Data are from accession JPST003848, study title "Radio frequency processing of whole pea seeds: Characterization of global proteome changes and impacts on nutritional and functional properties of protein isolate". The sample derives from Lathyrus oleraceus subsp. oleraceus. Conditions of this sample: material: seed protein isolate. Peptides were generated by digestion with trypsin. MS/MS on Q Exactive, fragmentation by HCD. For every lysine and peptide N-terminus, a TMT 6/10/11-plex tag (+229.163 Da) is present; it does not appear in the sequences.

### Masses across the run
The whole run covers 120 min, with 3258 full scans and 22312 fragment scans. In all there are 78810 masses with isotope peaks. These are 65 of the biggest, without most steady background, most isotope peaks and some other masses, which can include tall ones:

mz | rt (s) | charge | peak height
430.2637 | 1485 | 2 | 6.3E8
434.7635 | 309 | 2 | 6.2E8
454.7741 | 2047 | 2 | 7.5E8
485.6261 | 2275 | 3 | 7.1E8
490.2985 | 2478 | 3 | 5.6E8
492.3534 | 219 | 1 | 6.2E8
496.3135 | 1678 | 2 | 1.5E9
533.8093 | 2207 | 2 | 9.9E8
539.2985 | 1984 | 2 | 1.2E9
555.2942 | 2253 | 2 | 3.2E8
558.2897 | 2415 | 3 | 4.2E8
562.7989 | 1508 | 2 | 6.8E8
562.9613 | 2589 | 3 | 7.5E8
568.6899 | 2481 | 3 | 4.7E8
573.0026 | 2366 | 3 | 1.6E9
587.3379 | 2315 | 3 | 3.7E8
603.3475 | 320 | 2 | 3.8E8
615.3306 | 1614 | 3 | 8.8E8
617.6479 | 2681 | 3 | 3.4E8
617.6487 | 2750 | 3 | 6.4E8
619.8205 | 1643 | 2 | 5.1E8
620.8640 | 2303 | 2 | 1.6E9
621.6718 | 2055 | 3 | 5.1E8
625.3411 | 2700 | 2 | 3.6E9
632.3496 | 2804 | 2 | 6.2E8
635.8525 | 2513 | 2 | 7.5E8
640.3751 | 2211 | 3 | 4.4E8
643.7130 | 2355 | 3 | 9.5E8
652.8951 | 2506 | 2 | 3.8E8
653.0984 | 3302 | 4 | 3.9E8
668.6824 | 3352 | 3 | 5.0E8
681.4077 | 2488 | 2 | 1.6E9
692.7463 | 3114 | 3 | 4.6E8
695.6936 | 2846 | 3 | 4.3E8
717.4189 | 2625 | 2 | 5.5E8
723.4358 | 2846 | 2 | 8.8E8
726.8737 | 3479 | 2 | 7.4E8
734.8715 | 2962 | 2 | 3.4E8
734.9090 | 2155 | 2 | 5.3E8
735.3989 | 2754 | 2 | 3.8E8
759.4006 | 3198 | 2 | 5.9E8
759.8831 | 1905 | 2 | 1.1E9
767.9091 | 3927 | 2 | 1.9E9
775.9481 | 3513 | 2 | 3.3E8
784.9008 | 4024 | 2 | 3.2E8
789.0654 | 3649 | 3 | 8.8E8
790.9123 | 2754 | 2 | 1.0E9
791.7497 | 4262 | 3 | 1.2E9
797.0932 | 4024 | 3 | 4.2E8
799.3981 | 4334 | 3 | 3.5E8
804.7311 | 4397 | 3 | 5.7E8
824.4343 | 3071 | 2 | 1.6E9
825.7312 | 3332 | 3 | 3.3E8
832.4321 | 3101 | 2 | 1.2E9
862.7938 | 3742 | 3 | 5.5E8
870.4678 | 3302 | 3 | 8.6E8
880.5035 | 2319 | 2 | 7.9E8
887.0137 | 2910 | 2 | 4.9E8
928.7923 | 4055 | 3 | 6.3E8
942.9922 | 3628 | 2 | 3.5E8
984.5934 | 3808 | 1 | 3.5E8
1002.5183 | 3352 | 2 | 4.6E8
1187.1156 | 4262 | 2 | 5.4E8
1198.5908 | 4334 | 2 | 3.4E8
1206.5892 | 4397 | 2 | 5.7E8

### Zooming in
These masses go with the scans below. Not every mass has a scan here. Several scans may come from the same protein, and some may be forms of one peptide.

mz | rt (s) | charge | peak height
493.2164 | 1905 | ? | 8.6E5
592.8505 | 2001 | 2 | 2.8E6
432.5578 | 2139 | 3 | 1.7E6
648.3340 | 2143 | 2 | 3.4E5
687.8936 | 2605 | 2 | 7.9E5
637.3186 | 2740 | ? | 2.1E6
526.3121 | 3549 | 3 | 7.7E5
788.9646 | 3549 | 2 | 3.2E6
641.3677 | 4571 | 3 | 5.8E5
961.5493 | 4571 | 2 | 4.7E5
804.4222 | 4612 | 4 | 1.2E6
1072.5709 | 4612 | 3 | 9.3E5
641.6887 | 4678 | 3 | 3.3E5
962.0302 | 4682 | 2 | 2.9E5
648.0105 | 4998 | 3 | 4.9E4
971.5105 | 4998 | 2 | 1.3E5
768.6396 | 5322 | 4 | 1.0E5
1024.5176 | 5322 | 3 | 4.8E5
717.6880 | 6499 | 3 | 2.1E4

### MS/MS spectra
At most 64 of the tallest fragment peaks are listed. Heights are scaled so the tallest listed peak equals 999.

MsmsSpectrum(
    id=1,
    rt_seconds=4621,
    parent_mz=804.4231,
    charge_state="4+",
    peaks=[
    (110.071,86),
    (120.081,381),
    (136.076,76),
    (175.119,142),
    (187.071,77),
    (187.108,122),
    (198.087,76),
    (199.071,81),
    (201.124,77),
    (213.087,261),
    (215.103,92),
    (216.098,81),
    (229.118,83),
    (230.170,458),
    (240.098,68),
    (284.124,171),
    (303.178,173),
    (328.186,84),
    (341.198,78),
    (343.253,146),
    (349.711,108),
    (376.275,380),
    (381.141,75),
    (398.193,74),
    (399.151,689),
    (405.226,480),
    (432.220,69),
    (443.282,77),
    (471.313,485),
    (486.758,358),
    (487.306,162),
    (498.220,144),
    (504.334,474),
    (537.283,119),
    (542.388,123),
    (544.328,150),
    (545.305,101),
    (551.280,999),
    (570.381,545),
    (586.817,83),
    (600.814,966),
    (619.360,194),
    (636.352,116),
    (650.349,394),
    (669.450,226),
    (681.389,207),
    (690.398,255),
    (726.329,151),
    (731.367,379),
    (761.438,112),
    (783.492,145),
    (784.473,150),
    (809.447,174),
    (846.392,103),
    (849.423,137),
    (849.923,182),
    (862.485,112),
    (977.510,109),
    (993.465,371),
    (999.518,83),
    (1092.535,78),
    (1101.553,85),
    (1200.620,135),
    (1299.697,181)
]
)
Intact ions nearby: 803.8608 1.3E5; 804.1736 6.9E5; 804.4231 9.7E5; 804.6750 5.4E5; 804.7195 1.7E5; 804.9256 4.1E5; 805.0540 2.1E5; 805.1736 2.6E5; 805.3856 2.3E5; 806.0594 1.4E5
Assignments:
y1 376.28
y2 504.33
y3 619.36
y4 690.40
y5 761.44
y6 862.49
y7 977.51
b2 443.28
b3 544.33
b4 681.39
b4++ 341.20
b5 809.45
b5++ 405.23
b6++ 486.76
b7 1101.55
b7++ 551.28
b8 1200.62
b8++ 600.81
b9 1299.70
b9++ 650.35
b13++ 849.42
y2-NH3 487.31
y8-NH3++ 537.28
y9-NH3++ 586.82
internal DA 187.07
internal DV-CO 187.11
internal VT 201.12
internal PD 213.09
internal DV 215.10
internal EV 229.12
internal PDA 284.12
internal EVV 328.19
internal PDAD 399.15
internal PDADV 498.22
H immonium 110.07
Y immonium 136.08
cleaved tag 230.17
b13++ iso1 849.92
Best hit: NVTHQYEVVPDADVLDVLDTAADQK isolated at M+1
Probability correct: 0.99
Protein: UspA domain-containing protein (KIW84_075698, A0A9D4VW12)

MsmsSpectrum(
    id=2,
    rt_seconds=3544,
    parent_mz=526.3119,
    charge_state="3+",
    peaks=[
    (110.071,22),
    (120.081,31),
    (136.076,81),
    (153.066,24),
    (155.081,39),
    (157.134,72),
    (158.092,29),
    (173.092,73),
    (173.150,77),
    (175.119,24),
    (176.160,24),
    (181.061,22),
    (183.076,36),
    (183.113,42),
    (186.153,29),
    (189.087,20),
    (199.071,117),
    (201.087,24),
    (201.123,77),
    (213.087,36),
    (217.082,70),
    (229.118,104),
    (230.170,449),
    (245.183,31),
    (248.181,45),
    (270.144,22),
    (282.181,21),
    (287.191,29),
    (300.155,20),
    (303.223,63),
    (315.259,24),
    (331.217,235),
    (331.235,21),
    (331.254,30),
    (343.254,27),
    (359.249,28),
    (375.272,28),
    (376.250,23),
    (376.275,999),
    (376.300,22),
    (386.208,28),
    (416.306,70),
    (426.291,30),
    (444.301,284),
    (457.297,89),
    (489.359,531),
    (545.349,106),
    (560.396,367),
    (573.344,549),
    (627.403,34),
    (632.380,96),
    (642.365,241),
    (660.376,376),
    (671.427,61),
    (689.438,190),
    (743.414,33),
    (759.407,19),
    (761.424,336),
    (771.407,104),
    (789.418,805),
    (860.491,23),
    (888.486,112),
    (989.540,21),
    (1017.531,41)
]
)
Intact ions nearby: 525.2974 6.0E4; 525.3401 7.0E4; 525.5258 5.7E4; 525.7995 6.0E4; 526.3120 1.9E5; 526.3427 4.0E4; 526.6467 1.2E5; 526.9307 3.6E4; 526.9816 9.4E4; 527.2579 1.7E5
Assignments:
y1 376.28
y2 489.36
y2++ 245.18
y3 560.40
y4 689.44
b1 331.22
b2 444.30
b3 573.34
b4 660.38
b5 789.42
b6 888.49
b7 1017.53
y1-NH3 359.25
y4-H2O 671.43
b2-H2O 426.29
b4-H2O 642.37
b5-H2O 771.41
a1 303.22
a2 416.31
a3 545.35
a4 632.38
a5 761.42
a6 860.49
a7 989.54
internal EA-CO 173.09
internal EA-H2O 183.08
internal ES-CO 189.09
internal ES-H2O 199.07
internal EA 201.09
internal EV-CO 201.12
internal ES 217.08
internal EV 229.12
internal VEA 300.16
cleaved tag 230.17
Best hit: TLESEVEALK
Probability correct: 0.99
Protein: Endoplasmic reticulum transmembrane protein (KIW84_075447, A0A9D4VVB5)

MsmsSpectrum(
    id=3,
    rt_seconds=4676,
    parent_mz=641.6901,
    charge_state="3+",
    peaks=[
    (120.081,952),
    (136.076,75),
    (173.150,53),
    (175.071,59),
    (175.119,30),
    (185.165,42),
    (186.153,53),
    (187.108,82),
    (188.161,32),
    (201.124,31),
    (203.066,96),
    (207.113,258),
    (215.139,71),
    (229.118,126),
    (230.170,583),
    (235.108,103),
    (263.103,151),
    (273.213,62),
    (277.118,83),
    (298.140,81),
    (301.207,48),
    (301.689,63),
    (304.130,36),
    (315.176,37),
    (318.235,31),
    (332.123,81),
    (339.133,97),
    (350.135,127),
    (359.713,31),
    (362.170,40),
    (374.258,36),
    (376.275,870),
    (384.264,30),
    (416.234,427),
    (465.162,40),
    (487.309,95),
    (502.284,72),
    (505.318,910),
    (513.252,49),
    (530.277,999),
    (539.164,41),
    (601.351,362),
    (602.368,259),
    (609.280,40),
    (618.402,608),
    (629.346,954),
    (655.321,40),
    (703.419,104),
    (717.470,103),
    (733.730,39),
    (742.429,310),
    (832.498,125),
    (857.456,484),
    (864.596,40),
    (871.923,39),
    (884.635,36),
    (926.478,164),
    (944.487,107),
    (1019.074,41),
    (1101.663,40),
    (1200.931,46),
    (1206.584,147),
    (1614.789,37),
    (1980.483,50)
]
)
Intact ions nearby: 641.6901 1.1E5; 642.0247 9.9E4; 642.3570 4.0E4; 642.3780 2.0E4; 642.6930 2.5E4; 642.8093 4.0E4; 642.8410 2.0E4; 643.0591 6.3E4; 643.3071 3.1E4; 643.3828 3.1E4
Assignments:
y1 376.28
y2 505.32
y3 618.40
y4 717.47
y5 832.50
b1 301.21
b2 416.23
b3 530.28
b4 629.35
b5 742.43
b6 857.46
b7 944.49
b9 1206.58
y2-H2O 487.31
b3-NH3 513.25
b7-H2O 926.48
a1 273.21
a3 502.28
a4 601.35
internal DS-CO 175.07
internal LD-CO 201.12
internal DS 203.07
internal SF-CO 207.11
internal LD 229.12
internal SF 235.11
internal FD 263.10
internal DSF-H2O 332.12
internal DSF 350.14
internal FDV 362.17
internal DSFD 465.16
F immonium 120.08
cleaved tag 230.17
Best hit: ADNVLDSFDVLEK
Probability correct: 0.99
Protein: isoleucine--tRNA ligase (KIW84_073892, A0A9D4VQP5)

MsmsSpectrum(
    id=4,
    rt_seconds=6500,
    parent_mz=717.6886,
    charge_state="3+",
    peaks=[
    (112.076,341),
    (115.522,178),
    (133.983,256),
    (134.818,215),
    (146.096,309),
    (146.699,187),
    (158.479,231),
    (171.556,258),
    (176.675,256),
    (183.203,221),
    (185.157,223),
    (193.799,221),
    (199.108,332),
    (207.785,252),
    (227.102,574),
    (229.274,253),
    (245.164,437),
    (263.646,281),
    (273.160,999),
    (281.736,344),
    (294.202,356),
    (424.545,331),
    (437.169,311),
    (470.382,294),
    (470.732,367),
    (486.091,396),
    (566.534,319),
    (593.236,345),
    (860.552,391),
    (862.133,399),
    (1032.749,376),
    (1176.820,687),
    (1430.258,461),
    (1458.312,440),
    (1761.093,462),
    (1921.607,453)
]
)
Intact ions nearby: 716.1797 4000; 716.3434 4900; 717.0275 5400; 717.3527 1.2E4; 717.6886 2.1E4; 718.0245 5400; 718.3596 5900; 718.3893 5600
Assignments: nothing assigned
Best hit: no peptide assigned

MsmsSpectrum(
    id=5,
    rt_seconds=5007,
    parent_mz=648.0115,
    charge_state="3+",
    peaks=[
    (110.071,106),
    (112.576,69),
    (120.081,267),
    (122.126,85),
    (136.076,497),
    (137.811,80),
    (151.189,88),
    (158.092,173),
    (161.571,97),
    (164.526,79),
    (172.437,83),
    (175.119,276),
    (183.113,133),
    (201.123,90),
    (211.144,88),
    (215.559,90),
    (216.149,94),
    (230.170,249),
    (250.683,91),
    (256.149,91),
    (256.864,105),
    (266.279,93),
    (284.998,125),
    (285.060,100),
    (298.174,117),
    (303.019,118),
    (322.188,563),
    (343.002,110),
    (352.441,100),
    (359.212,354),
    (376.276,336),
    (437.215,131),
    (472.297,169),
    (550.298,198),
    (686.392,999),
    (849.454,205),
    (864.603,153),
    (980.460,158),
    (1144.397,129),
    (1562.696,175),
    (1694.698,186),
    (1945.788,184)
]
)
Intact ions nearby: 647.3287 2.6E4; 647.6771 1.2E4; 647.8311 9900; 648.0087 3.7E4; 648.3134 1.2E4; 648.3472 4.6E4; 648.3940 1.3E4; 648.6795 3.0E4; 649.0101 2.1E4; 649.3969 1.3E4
Assignments:
y1 175.12
y2 322.19
y3 437.22
y4 550.30
y8 980.46
b1 359.21
b2 472.30
b4 686.39
b5 849.45
y1-NH3 158.09
F immonium 120.08
Y immonium 136.08
cleaved tag 230.17
Best hit: ELVDYLEVSDLDFR
Probability correct: 0.90
Protein: AP-1 complex subunit gamma (KIW84_023209, A0A9D4YCD8)

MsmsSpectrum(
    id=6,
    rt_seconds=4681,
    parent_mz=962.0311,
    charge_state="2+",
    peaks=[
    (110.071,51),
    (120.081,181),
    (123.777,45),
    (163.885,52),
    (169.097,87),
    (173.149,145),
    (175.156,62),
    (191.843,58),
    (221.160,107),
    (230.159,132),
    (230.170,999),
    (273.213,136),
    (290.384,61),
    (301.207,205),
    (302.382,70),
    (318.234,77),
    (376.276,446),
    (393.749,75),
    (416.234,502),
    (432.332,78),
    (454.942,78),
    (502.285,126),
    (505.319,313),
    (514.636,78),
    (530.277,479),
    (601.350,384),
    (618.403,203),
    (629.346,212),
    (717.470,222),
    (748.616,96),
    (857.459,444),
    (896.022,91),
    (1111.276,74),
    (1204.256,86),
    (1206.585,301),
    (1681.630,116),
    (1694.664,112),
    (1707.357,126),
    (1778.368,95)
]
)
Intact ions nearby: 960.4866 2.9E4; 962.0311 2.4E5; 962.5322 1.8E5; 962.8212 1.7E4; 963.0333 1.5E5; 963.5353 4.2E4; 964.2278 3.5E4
The same neutral mass as scan 3, at another charge and at about the same time. Shared peaks include that scan's b3, b4, b6, b9, y1, y2, y3 and y4.
Assignments:
y1 376.28
y2 505.32
y3 618.40
y4 717.47
b1 301.21
b2 416.23
b3 530.28
b4 629.35
b6 857.46
b9 1206.59
a1 273.21
a3 502.29
a4 601.35
F immonium 120.08
cleaved tag 230.17
Best hit: ADNVLDSFDVLEK
Probability correct: 0.99
Protein: isoleucine--tRNA ligase (KIW84_073892, A0A9D4VQP5)

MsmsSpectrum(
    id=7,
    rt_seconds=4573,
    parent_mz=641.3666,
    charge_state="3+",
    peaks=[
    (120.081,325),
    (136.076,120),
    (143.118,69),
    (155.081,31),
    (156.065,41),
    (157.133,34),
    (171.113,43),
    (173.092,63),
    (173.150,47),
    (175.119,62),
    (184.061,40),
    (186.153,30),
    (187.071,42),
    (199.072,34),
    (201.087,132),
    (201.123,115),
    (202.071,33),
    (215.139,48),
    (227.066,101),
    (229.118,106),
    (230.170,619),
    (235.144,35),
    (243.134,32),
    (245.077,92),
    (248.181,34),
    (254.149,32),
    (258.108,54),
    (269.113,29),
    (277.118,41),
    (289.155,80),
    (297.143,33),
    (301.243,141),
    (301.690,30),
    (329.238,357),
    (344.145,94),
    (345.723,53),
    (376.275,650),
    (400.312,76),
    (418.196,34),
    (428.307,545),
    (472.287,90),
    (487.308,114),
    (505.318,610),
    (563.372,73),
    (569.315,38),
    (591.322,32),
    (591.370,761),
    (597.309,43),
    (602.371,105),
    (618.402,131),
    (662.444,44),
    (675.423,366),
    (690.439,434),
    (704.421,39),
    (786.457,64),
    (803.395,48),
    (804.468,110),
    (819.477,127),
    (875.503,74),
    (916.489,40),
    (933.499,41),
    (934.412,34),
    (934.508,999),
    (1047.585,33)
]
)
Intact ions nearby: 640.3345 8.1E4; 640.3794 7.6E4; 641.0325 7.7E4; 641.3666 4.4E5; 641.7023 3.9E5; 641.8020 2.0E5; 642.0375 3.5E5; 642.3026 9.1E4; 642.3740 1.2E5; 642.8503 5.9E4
Assignments:
y1 376.28
y2 505.32
y3 618.40
y4 675.42
y5 804.47
y6 875.50
b1 329.24
b2 428.31
b3 591.37
b4 690.44
b5 819.48
b6 934.51
b7 1047.59
y2-H2O 487.31
y5-H2O 786.46
b6-H2O 916.49
a1 301.24
a2 400.31
a3 563.37
a4 662.44
internal GL-CO 143.12
internal GL 171.11
internal AE-CO 173.09
internal EG 187.07
internal AE 201.09
internal VE-CO 201.12
internal LE-CO 215.14
internal ED-H2O 227.07
internal VE 229.12
internal LE 243.13
internal ED 245.08
internal AEG 258.11
internal VED 344.15
Y immonium 136.08
cleaved tag 230.17
Best hit: VVYVEDIAEGLEK
Probability correct: 0.99
Protein: Enoyl reductase (ER) domain-containing protein (KIW84_046204, A0A9D4XML2)

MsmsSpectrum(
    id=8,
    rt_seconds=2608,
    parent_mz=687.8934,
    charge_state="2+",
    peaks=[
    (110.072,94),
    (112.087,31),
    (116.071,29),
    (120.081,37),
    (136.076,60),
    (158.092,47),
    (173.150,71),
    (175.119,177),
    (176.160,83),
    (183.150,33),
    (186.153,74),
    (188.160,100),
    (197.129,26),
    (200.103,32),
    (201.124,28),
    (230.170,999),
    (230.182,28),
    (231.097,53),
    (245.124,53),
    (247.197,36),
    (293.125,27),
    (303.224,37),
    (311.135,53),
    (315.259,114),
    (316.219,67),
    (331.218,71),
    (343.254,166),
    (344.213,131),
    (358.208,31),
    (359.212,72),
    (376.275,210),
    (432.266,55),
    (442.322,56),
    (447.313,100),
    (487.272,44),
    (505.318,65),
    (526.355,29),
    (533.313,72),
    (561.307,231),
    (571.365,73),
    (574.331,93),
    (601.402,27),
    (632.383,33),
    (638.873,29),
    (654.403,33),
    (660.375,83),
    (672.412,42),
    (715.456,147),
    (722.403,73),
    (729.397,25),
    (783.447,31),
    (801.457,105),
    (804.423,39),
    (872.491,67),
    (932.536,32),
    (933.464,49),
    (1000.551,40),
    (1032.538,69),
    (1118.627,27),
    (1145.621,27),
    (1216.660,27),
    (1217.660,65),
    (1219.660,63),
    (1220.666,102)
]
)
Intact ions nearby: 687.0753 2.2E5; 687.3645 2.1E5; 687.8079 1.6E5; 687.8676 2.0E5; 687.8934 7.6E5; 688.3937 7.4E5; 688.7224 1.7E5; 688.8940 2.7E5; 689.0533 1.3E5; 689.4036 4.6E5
Assignments:
y1 175.12
y5 574.33
y7 804.42
y8 933.46
y9 1032.54
b1 343.25
b2 442.32
b3 571.37
b4 672.41
b5 801.46
b6 872.49
b7 1000.55
y1-NH3 158.09
y2-NH3 245.12
y3-NH3 358.21
b4-H2O 654.40
b5-H2O 783.45
a1 315.26
R-NH3 immonium 112.09
cleaved tag 230.17
Best hit: LVETEAQLSR
Probability correct: 0.99
Protein: Plant intracellular Ras-group- LRR protein 1 (KIW84_053441, A0A9D4WV31)

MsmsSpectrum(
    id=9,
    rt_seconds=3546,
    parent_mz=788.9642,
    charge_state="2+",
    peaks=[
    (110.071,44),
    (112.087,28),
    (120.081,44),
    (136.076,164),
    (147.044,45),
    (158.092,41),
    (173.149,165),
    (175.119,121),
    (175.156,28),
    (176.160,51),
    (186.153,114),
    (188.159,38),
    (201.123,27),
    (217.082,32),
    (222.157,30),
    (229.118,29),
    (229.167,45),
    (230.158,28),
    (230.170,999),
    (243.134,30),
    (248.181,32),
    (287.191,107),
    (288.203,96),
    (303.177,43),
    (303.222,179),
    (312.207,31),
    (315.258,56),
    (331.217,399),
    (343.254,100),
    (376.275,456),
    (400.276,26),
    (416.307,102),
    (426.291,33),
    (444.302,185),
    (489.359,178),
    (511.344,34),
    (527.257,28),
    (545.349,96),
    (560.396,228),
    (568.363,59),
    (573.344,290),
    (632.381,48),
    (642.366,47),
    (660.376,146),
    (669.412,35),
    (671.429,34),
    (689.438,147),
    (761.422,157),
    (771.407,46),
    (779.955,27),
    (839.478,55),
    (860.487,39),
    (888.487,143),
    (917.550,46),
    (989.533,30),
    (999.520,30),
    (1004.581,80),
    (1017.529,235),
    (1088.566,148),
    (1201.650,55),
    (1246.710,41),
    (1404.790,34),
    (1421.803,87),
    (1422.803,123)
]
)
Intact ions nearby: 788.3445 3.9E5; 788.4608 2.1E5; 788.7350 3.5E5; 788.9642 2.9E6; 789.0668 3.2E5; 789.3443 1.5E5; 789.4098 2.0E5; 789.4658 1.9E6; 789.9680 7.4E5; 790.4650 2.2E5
Same neutral mass as scan 2, at another charge and at about the same time. The peaks in common include that scan's b3, b4, b6, b7, y1, y2, y3 and y4.
Assignments:
y1 376.28
y2 489.36
y3 560.40
y4 689.44
y6 917.55
y7 1004.58
y9 1246.71
b1 331.22
b2 444.30
b3 573.34
b4 660.38
b6 888.49
b7 1017.53
b8 1088.57
b9 1201.65
y4-H2O 671.43
b2-H2O 426.29
b4-H2O 642.37
b5-H2O 771.41
b7-H2O 999.52
a1 303.22
a2 416.31
a3 545.35
a4 632.38
a6 860.49
a7 989.53
parent-H2O++ 779.96
internal EV-CO 201.12
internal ES 217.08
internal EV 229.12
internal LE 243.13
cleaved tag 230.17
Best hit: TLESEVEALK
Probability correct: 0.99
Protein: Endoplasmic reticulum transmembrane protein (KIW84_075447, A0A9D4VVB5)

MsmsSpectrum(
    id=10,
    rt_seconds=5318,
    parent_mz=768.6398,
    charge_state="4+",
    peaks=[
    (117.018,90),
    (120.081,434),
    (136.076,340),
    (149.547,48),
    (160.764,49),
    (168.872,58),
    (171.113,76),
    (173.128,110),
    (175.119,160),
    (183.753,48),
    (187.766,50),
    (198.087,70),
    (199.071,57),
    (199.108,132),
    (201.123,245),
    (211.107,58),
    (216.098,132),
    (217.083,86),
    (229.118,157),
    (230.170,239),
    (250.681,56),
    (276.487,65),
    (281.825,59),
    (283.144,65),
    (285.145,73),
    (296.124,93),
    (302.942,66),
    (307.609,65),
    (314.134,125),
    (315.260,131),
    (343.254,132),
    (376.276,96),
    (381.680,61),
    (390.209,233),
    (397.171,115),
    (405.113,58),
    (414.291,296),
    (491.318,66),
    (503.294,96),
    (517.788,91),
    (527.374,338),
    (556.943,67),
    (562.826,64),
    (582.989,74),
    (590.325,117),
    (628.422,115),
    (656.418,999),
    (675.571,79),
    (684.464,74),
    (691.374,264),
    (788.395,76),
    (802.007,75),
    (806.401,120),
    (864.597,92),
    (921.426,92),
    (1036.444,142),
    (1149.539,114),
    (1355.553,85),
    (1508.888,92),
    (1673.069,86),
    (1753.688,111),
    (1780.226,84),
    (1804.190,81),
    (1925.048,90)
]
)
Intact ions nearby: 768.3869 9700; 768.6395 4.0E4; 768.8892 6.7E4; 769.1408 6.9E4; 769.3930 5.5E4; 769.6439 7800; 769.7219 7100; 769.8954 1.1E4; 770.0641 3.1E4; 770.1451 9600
Assignments:
y1 175.12
y3 390.21
y4 503.29
y5 590.33
y6 691.37
y7 806.40
y8 921.43
y9 1036.44
y10 1149.54
b1 343.25
b2 414.29
b3 527.37
b4 656.42
y7-H2O 788.40
a1 315.26
a4 628.42
internal PT-CO 171.11
internal TV-CO 173.13
internal QS-H2O 198.09
internal TD-H2O 199.07
internal PT 199.11
internal TV 201.12
internal VE-H2O 211.11
internal QS 216.10
internal TD 217.08
internal VE 229.12
internal PTD-H2O 296.12
internal PTD 314.13
F immonium 120.08
Y immonium 136.08
cleaved tag 230.17
Best hit: IALEPTDTVEVYFQSLDDDTSISQR
Probability correct: 0.99
Protein: isoleucine--tRNA ligase (KIW84_073892, A0A9D4VQP5)

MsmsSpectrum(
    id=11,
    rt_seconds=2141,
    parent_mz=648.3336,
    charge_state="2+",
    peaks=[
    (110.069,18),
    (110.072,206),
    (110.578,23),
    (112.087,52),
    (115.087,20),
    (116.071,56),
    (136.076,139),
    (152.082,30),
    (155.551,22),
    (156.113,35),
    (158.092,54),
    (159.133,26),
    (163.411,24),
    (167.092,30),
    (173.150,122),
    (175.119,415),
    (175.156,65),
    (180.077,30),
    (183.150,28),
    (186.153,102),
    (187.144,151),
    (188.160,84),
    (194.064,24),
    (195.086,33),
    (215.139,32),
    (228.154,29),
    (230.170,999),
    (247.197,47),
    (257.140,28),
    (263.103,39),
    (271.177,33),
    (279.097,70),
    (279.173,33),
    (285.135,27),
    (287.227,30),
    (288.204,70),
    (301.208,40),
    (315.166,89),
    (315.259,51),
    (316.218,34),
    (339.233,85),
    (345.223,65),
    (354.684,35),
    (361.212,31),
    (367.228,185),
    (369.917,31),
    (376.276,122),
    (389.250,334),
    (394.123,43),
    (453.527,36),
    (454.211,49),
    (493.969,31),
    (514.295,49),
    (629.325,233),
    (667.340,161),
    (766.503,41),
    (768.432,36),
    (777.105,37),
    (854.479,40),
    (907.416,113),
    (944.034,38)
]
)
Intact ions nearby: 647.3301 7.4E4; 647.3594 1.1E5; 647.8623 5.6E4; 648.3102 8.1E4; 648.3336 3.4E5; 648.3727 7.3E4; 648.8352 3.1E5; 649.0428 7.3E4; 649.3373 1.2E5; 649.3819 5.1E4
Assignments:
y1 175.12
y2 288.20
y3 389.25
y5 667.34
b1 367.23
b2 514.30
b3 629.33
b5 907.42
b5++ 454.21
y1-NH3 158.09
y2-NH3 271.18
a1 339.23
internal TI-CO 187.14
internal TI 215.14
internal FD 263.10
internal DY 279.10
internal DYD 394.12
H immonium 110.07
R-NH3 immonium 112.09
Y immonium 136.08
cleaved tag 230.17
Best hit: HFDYDTIR
Probability correct: 0.99
Protein: Thioredoxin-like fold domain-containing protein (KIW84_072061, A0A9D4VMF1)

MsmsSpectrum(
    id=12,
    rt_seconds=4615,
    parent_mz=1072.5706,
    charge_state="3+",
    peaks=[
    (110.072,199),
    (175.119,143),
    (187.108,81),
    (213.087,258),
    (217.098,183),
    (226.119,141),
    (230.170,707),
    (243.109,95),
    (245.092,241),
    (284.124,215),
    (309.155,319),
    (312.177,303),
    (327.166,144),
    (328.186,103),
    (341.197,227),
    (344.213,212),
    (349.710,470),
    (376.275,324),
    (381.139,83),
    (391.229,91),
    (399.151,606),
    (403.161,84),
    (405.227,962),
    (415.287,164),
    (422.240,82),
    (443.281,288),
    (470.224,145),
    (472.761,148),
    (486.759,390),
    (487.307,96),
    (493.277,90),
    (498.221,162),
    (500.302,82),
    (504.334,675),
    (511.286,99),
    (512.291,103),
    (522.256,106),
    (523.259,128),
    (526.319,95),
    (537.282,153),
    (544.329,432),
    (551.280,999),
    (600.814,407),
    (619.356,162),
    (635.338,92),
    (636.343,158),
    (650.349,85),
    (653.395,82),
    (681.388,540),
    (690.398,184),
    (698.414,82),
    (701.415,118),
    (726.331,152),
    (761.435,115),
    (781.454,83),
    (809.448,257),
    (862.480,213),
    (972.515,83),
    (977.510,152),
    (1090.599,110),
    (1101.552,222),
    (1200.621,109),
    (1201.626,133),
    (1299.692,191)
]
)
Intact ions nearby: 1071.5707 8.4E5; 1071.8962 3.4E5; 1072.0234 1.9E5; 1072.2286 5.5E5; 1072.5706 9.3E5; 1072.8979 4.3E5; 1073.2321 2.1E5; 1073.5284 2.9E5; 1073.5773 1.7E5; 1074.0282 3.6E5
Assignments:
y1 376.28
y2 504.33
y3 619.36
y4 690.40
y5 761.44
y6 862.48
y7 977.51
y8 1090.60
b1 344.21
b2 443.28
b3 544.33
b4 681.39
b4++ 341.20
b5 809.45
b5++ 405.23
b6 972.52
b6++ 486.76
b7 1101.55
b7++ 551.28
b8 1200.62
b8++ 600.81
b9 1299.69
b9++ 650.35
y2-NH3 487.31
y8-NH3++ 537.28
b3-H2O 526.32
a2 415.29
a4 653.40
a5 781.45
internal PD 213.09
internal PDA 284.12
internal EVV 328.19
internal PDAD 399.15
internal PDADV 498.22
H immonium 110.07
cleaved tag 230.17
b8 iso1 1201.63
Best hit: NVTHQYEVVPDADVLDVLDTAADQK isolated at M+2
Probability correct: 0.90
Protein: UspA domain-containing protein (KIW84_075698, A0A9D4VW12)

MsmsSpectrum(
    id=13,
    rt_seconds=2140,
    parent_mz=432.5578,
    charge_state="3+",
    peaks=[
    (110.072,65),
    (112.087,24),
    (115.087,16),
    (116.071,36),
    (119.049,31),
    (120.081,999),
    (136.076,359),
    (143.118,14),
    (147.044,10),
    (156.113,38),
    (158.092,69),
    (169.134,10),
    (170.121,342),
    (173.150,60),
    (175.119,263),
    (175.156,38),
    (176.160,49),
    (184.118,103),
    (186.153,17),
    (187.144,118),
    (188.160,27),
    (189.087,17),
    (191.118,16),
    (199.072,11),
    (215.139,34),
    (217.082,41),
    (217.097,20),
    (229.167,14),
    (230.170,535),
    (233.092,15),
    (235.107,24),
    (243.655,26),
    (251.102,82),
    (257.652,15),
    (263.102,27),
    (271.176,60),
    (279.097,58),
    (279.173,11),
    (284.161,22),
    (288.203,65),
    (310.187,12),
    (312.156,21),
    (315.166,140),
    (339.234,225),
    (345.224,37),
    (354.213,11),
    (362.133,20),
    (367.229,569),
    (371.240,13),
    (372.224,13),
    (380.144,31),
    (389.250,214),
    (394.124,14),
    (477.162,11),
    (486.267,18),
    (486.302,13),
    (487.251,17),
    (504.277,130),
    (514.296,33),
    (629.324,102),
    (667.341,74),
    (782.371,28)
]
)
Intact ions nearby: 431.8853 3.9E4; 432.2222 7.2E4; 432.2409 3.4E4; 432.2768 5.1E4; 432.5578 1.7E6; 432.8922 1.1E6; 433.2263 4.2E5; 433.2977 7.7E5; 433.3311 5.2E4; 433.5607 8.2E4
The same neutral mass as scan 11, at another charge and at about the same time. The peaks in common include scan 11's b1, b2, b3, y1, y2, y3 and y5.
Assignments:
y1 175.12
y2 288.20
y3 389.25
y4 504.28
y5 667.34
y6 782.37
b1 367.23
b1++ 184.12
b2 514.30
b2++ 257.65
b3 629.32
b3++ 315.17
y1-NH3 158.09
y2-NH3 271.18
y3-H2O 371.24
y3-NH3 372.22
y4-H2O 486.27
y4-NH3 487.25
a1 339.23
a2 486.30
internal TI-CO 187.14
internal DT-CO 189.09
internal DT-H2O 199.07
internal TI 215.14
internal DT 217.08
internal FD-CO 235.11
internal DY-CO 251.10
internal FD 263.10
internal DY 279.10
internal YDT-H2O 362.13
internal YDT 380.14
internal DYD 394.12
H immonium 110.07
R-NH3 immonium 112.09
F immonium 120.08
Y immonium 136.08
cleaved tag 230.17
Best hit: HFDYDTIR
Probability correct: 0.99
Protein: Thioredoxin-like fold domain-containing protein (KIW84_072061, A0A9D4VMF1)

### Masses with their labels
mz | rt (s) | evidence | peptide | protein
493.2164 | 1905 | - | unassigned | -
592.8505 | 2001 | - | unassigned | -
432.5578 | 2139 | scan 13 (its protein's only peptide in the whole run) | HFDYDTIR | Thioredoxin-like fold domain-containing protein (A0A9D4VMF1) (rests on one peptide)
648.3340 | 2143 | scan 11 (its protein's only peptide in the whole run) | HFDYDTIR | Thioredoxin-like fold domain-containing protein (A0A9D4VMF1) (rests on one peptide)
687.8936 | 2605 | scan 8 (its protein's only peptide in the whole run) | LVETEAQLSR | Plant intracellular Ras-group- LRR protein 1 (A0A9D4WV31) (rests on one peptide)
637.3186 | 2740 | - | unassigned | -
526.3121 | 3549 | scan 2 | TLESEVEALK | Endoplasmic reticulum transmembrane protein (A0A9D4VVB5)
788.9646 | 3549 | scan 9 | TLESEVEALK | Endoplasmic reticulum transmembrane protein (A0A9D4VVB5)
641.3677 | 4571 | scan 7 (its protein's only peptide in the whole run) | VVYVEDIAEGLEK | Enoyl reductase (ER) domain-containing protein (A0A9D4XML2) (rests on one peptide)
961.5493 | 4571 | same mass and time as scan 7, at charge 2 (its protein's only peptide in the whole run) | VVYVEDIAEGLEK | Enoyl reductase (ER) domain-containing protein (A0A9D4XML2) (rests on one peptide)
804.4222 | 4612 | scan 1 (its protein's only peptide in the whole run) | NVTHQYEVVPDADVLDVLDTAADQK isolated at M+1 | UspA domain-containing protein (A0A9D4VW12) (rests on one peptide)
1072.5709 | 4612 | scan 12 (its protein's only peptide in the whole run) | NVTHQYEVVPDADVLDVLDTAADQK isolated at M+2 | UspA domain-containing protein (A0A9D4VW12) (rests on one peptide)
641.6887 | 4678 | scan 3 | ADNVLDSFDVLEK | isoleucine--tRNA ligase (A0A9D4VQP5)
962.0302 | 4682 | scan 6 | ADNVLDSFDVLEK | isoleucine--tRNA ligase (A0A9D4VQP5)
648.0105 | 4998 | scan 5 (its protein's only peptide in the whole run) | ELVDYLEVSDLDFR | AP-1 complex subunit gamma (A0A9D4YCD8) (rests on one peptide)
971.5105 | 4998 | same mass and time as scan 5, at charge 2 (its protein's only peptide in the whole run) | ELVDYLEVSDLDFR | AP-1 complex subunit gamma (A0A9D4YCD8) (rests on one peptide)
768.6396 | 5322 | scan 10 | IALEPTDTVEVYFQSLDDDTSISQR | isoleucine--tRNA ligase (A0A9D4VQP5)
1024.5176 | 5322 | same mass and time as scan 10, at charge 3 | IALEPTDTVEVYFQSLDDDTSISQR | isoleucine--tRNA ligase (A0A9D4VQP5)
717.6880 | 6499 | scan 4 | unassigned | -

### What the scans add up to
- Scans 3, 6 and 10: 2 peptides of isoleucine--tRNA ligase (KIW84_073892, A0A9D4VQP5). These scans cover residues 300-312 and 1027-1051 of its 1180 residues.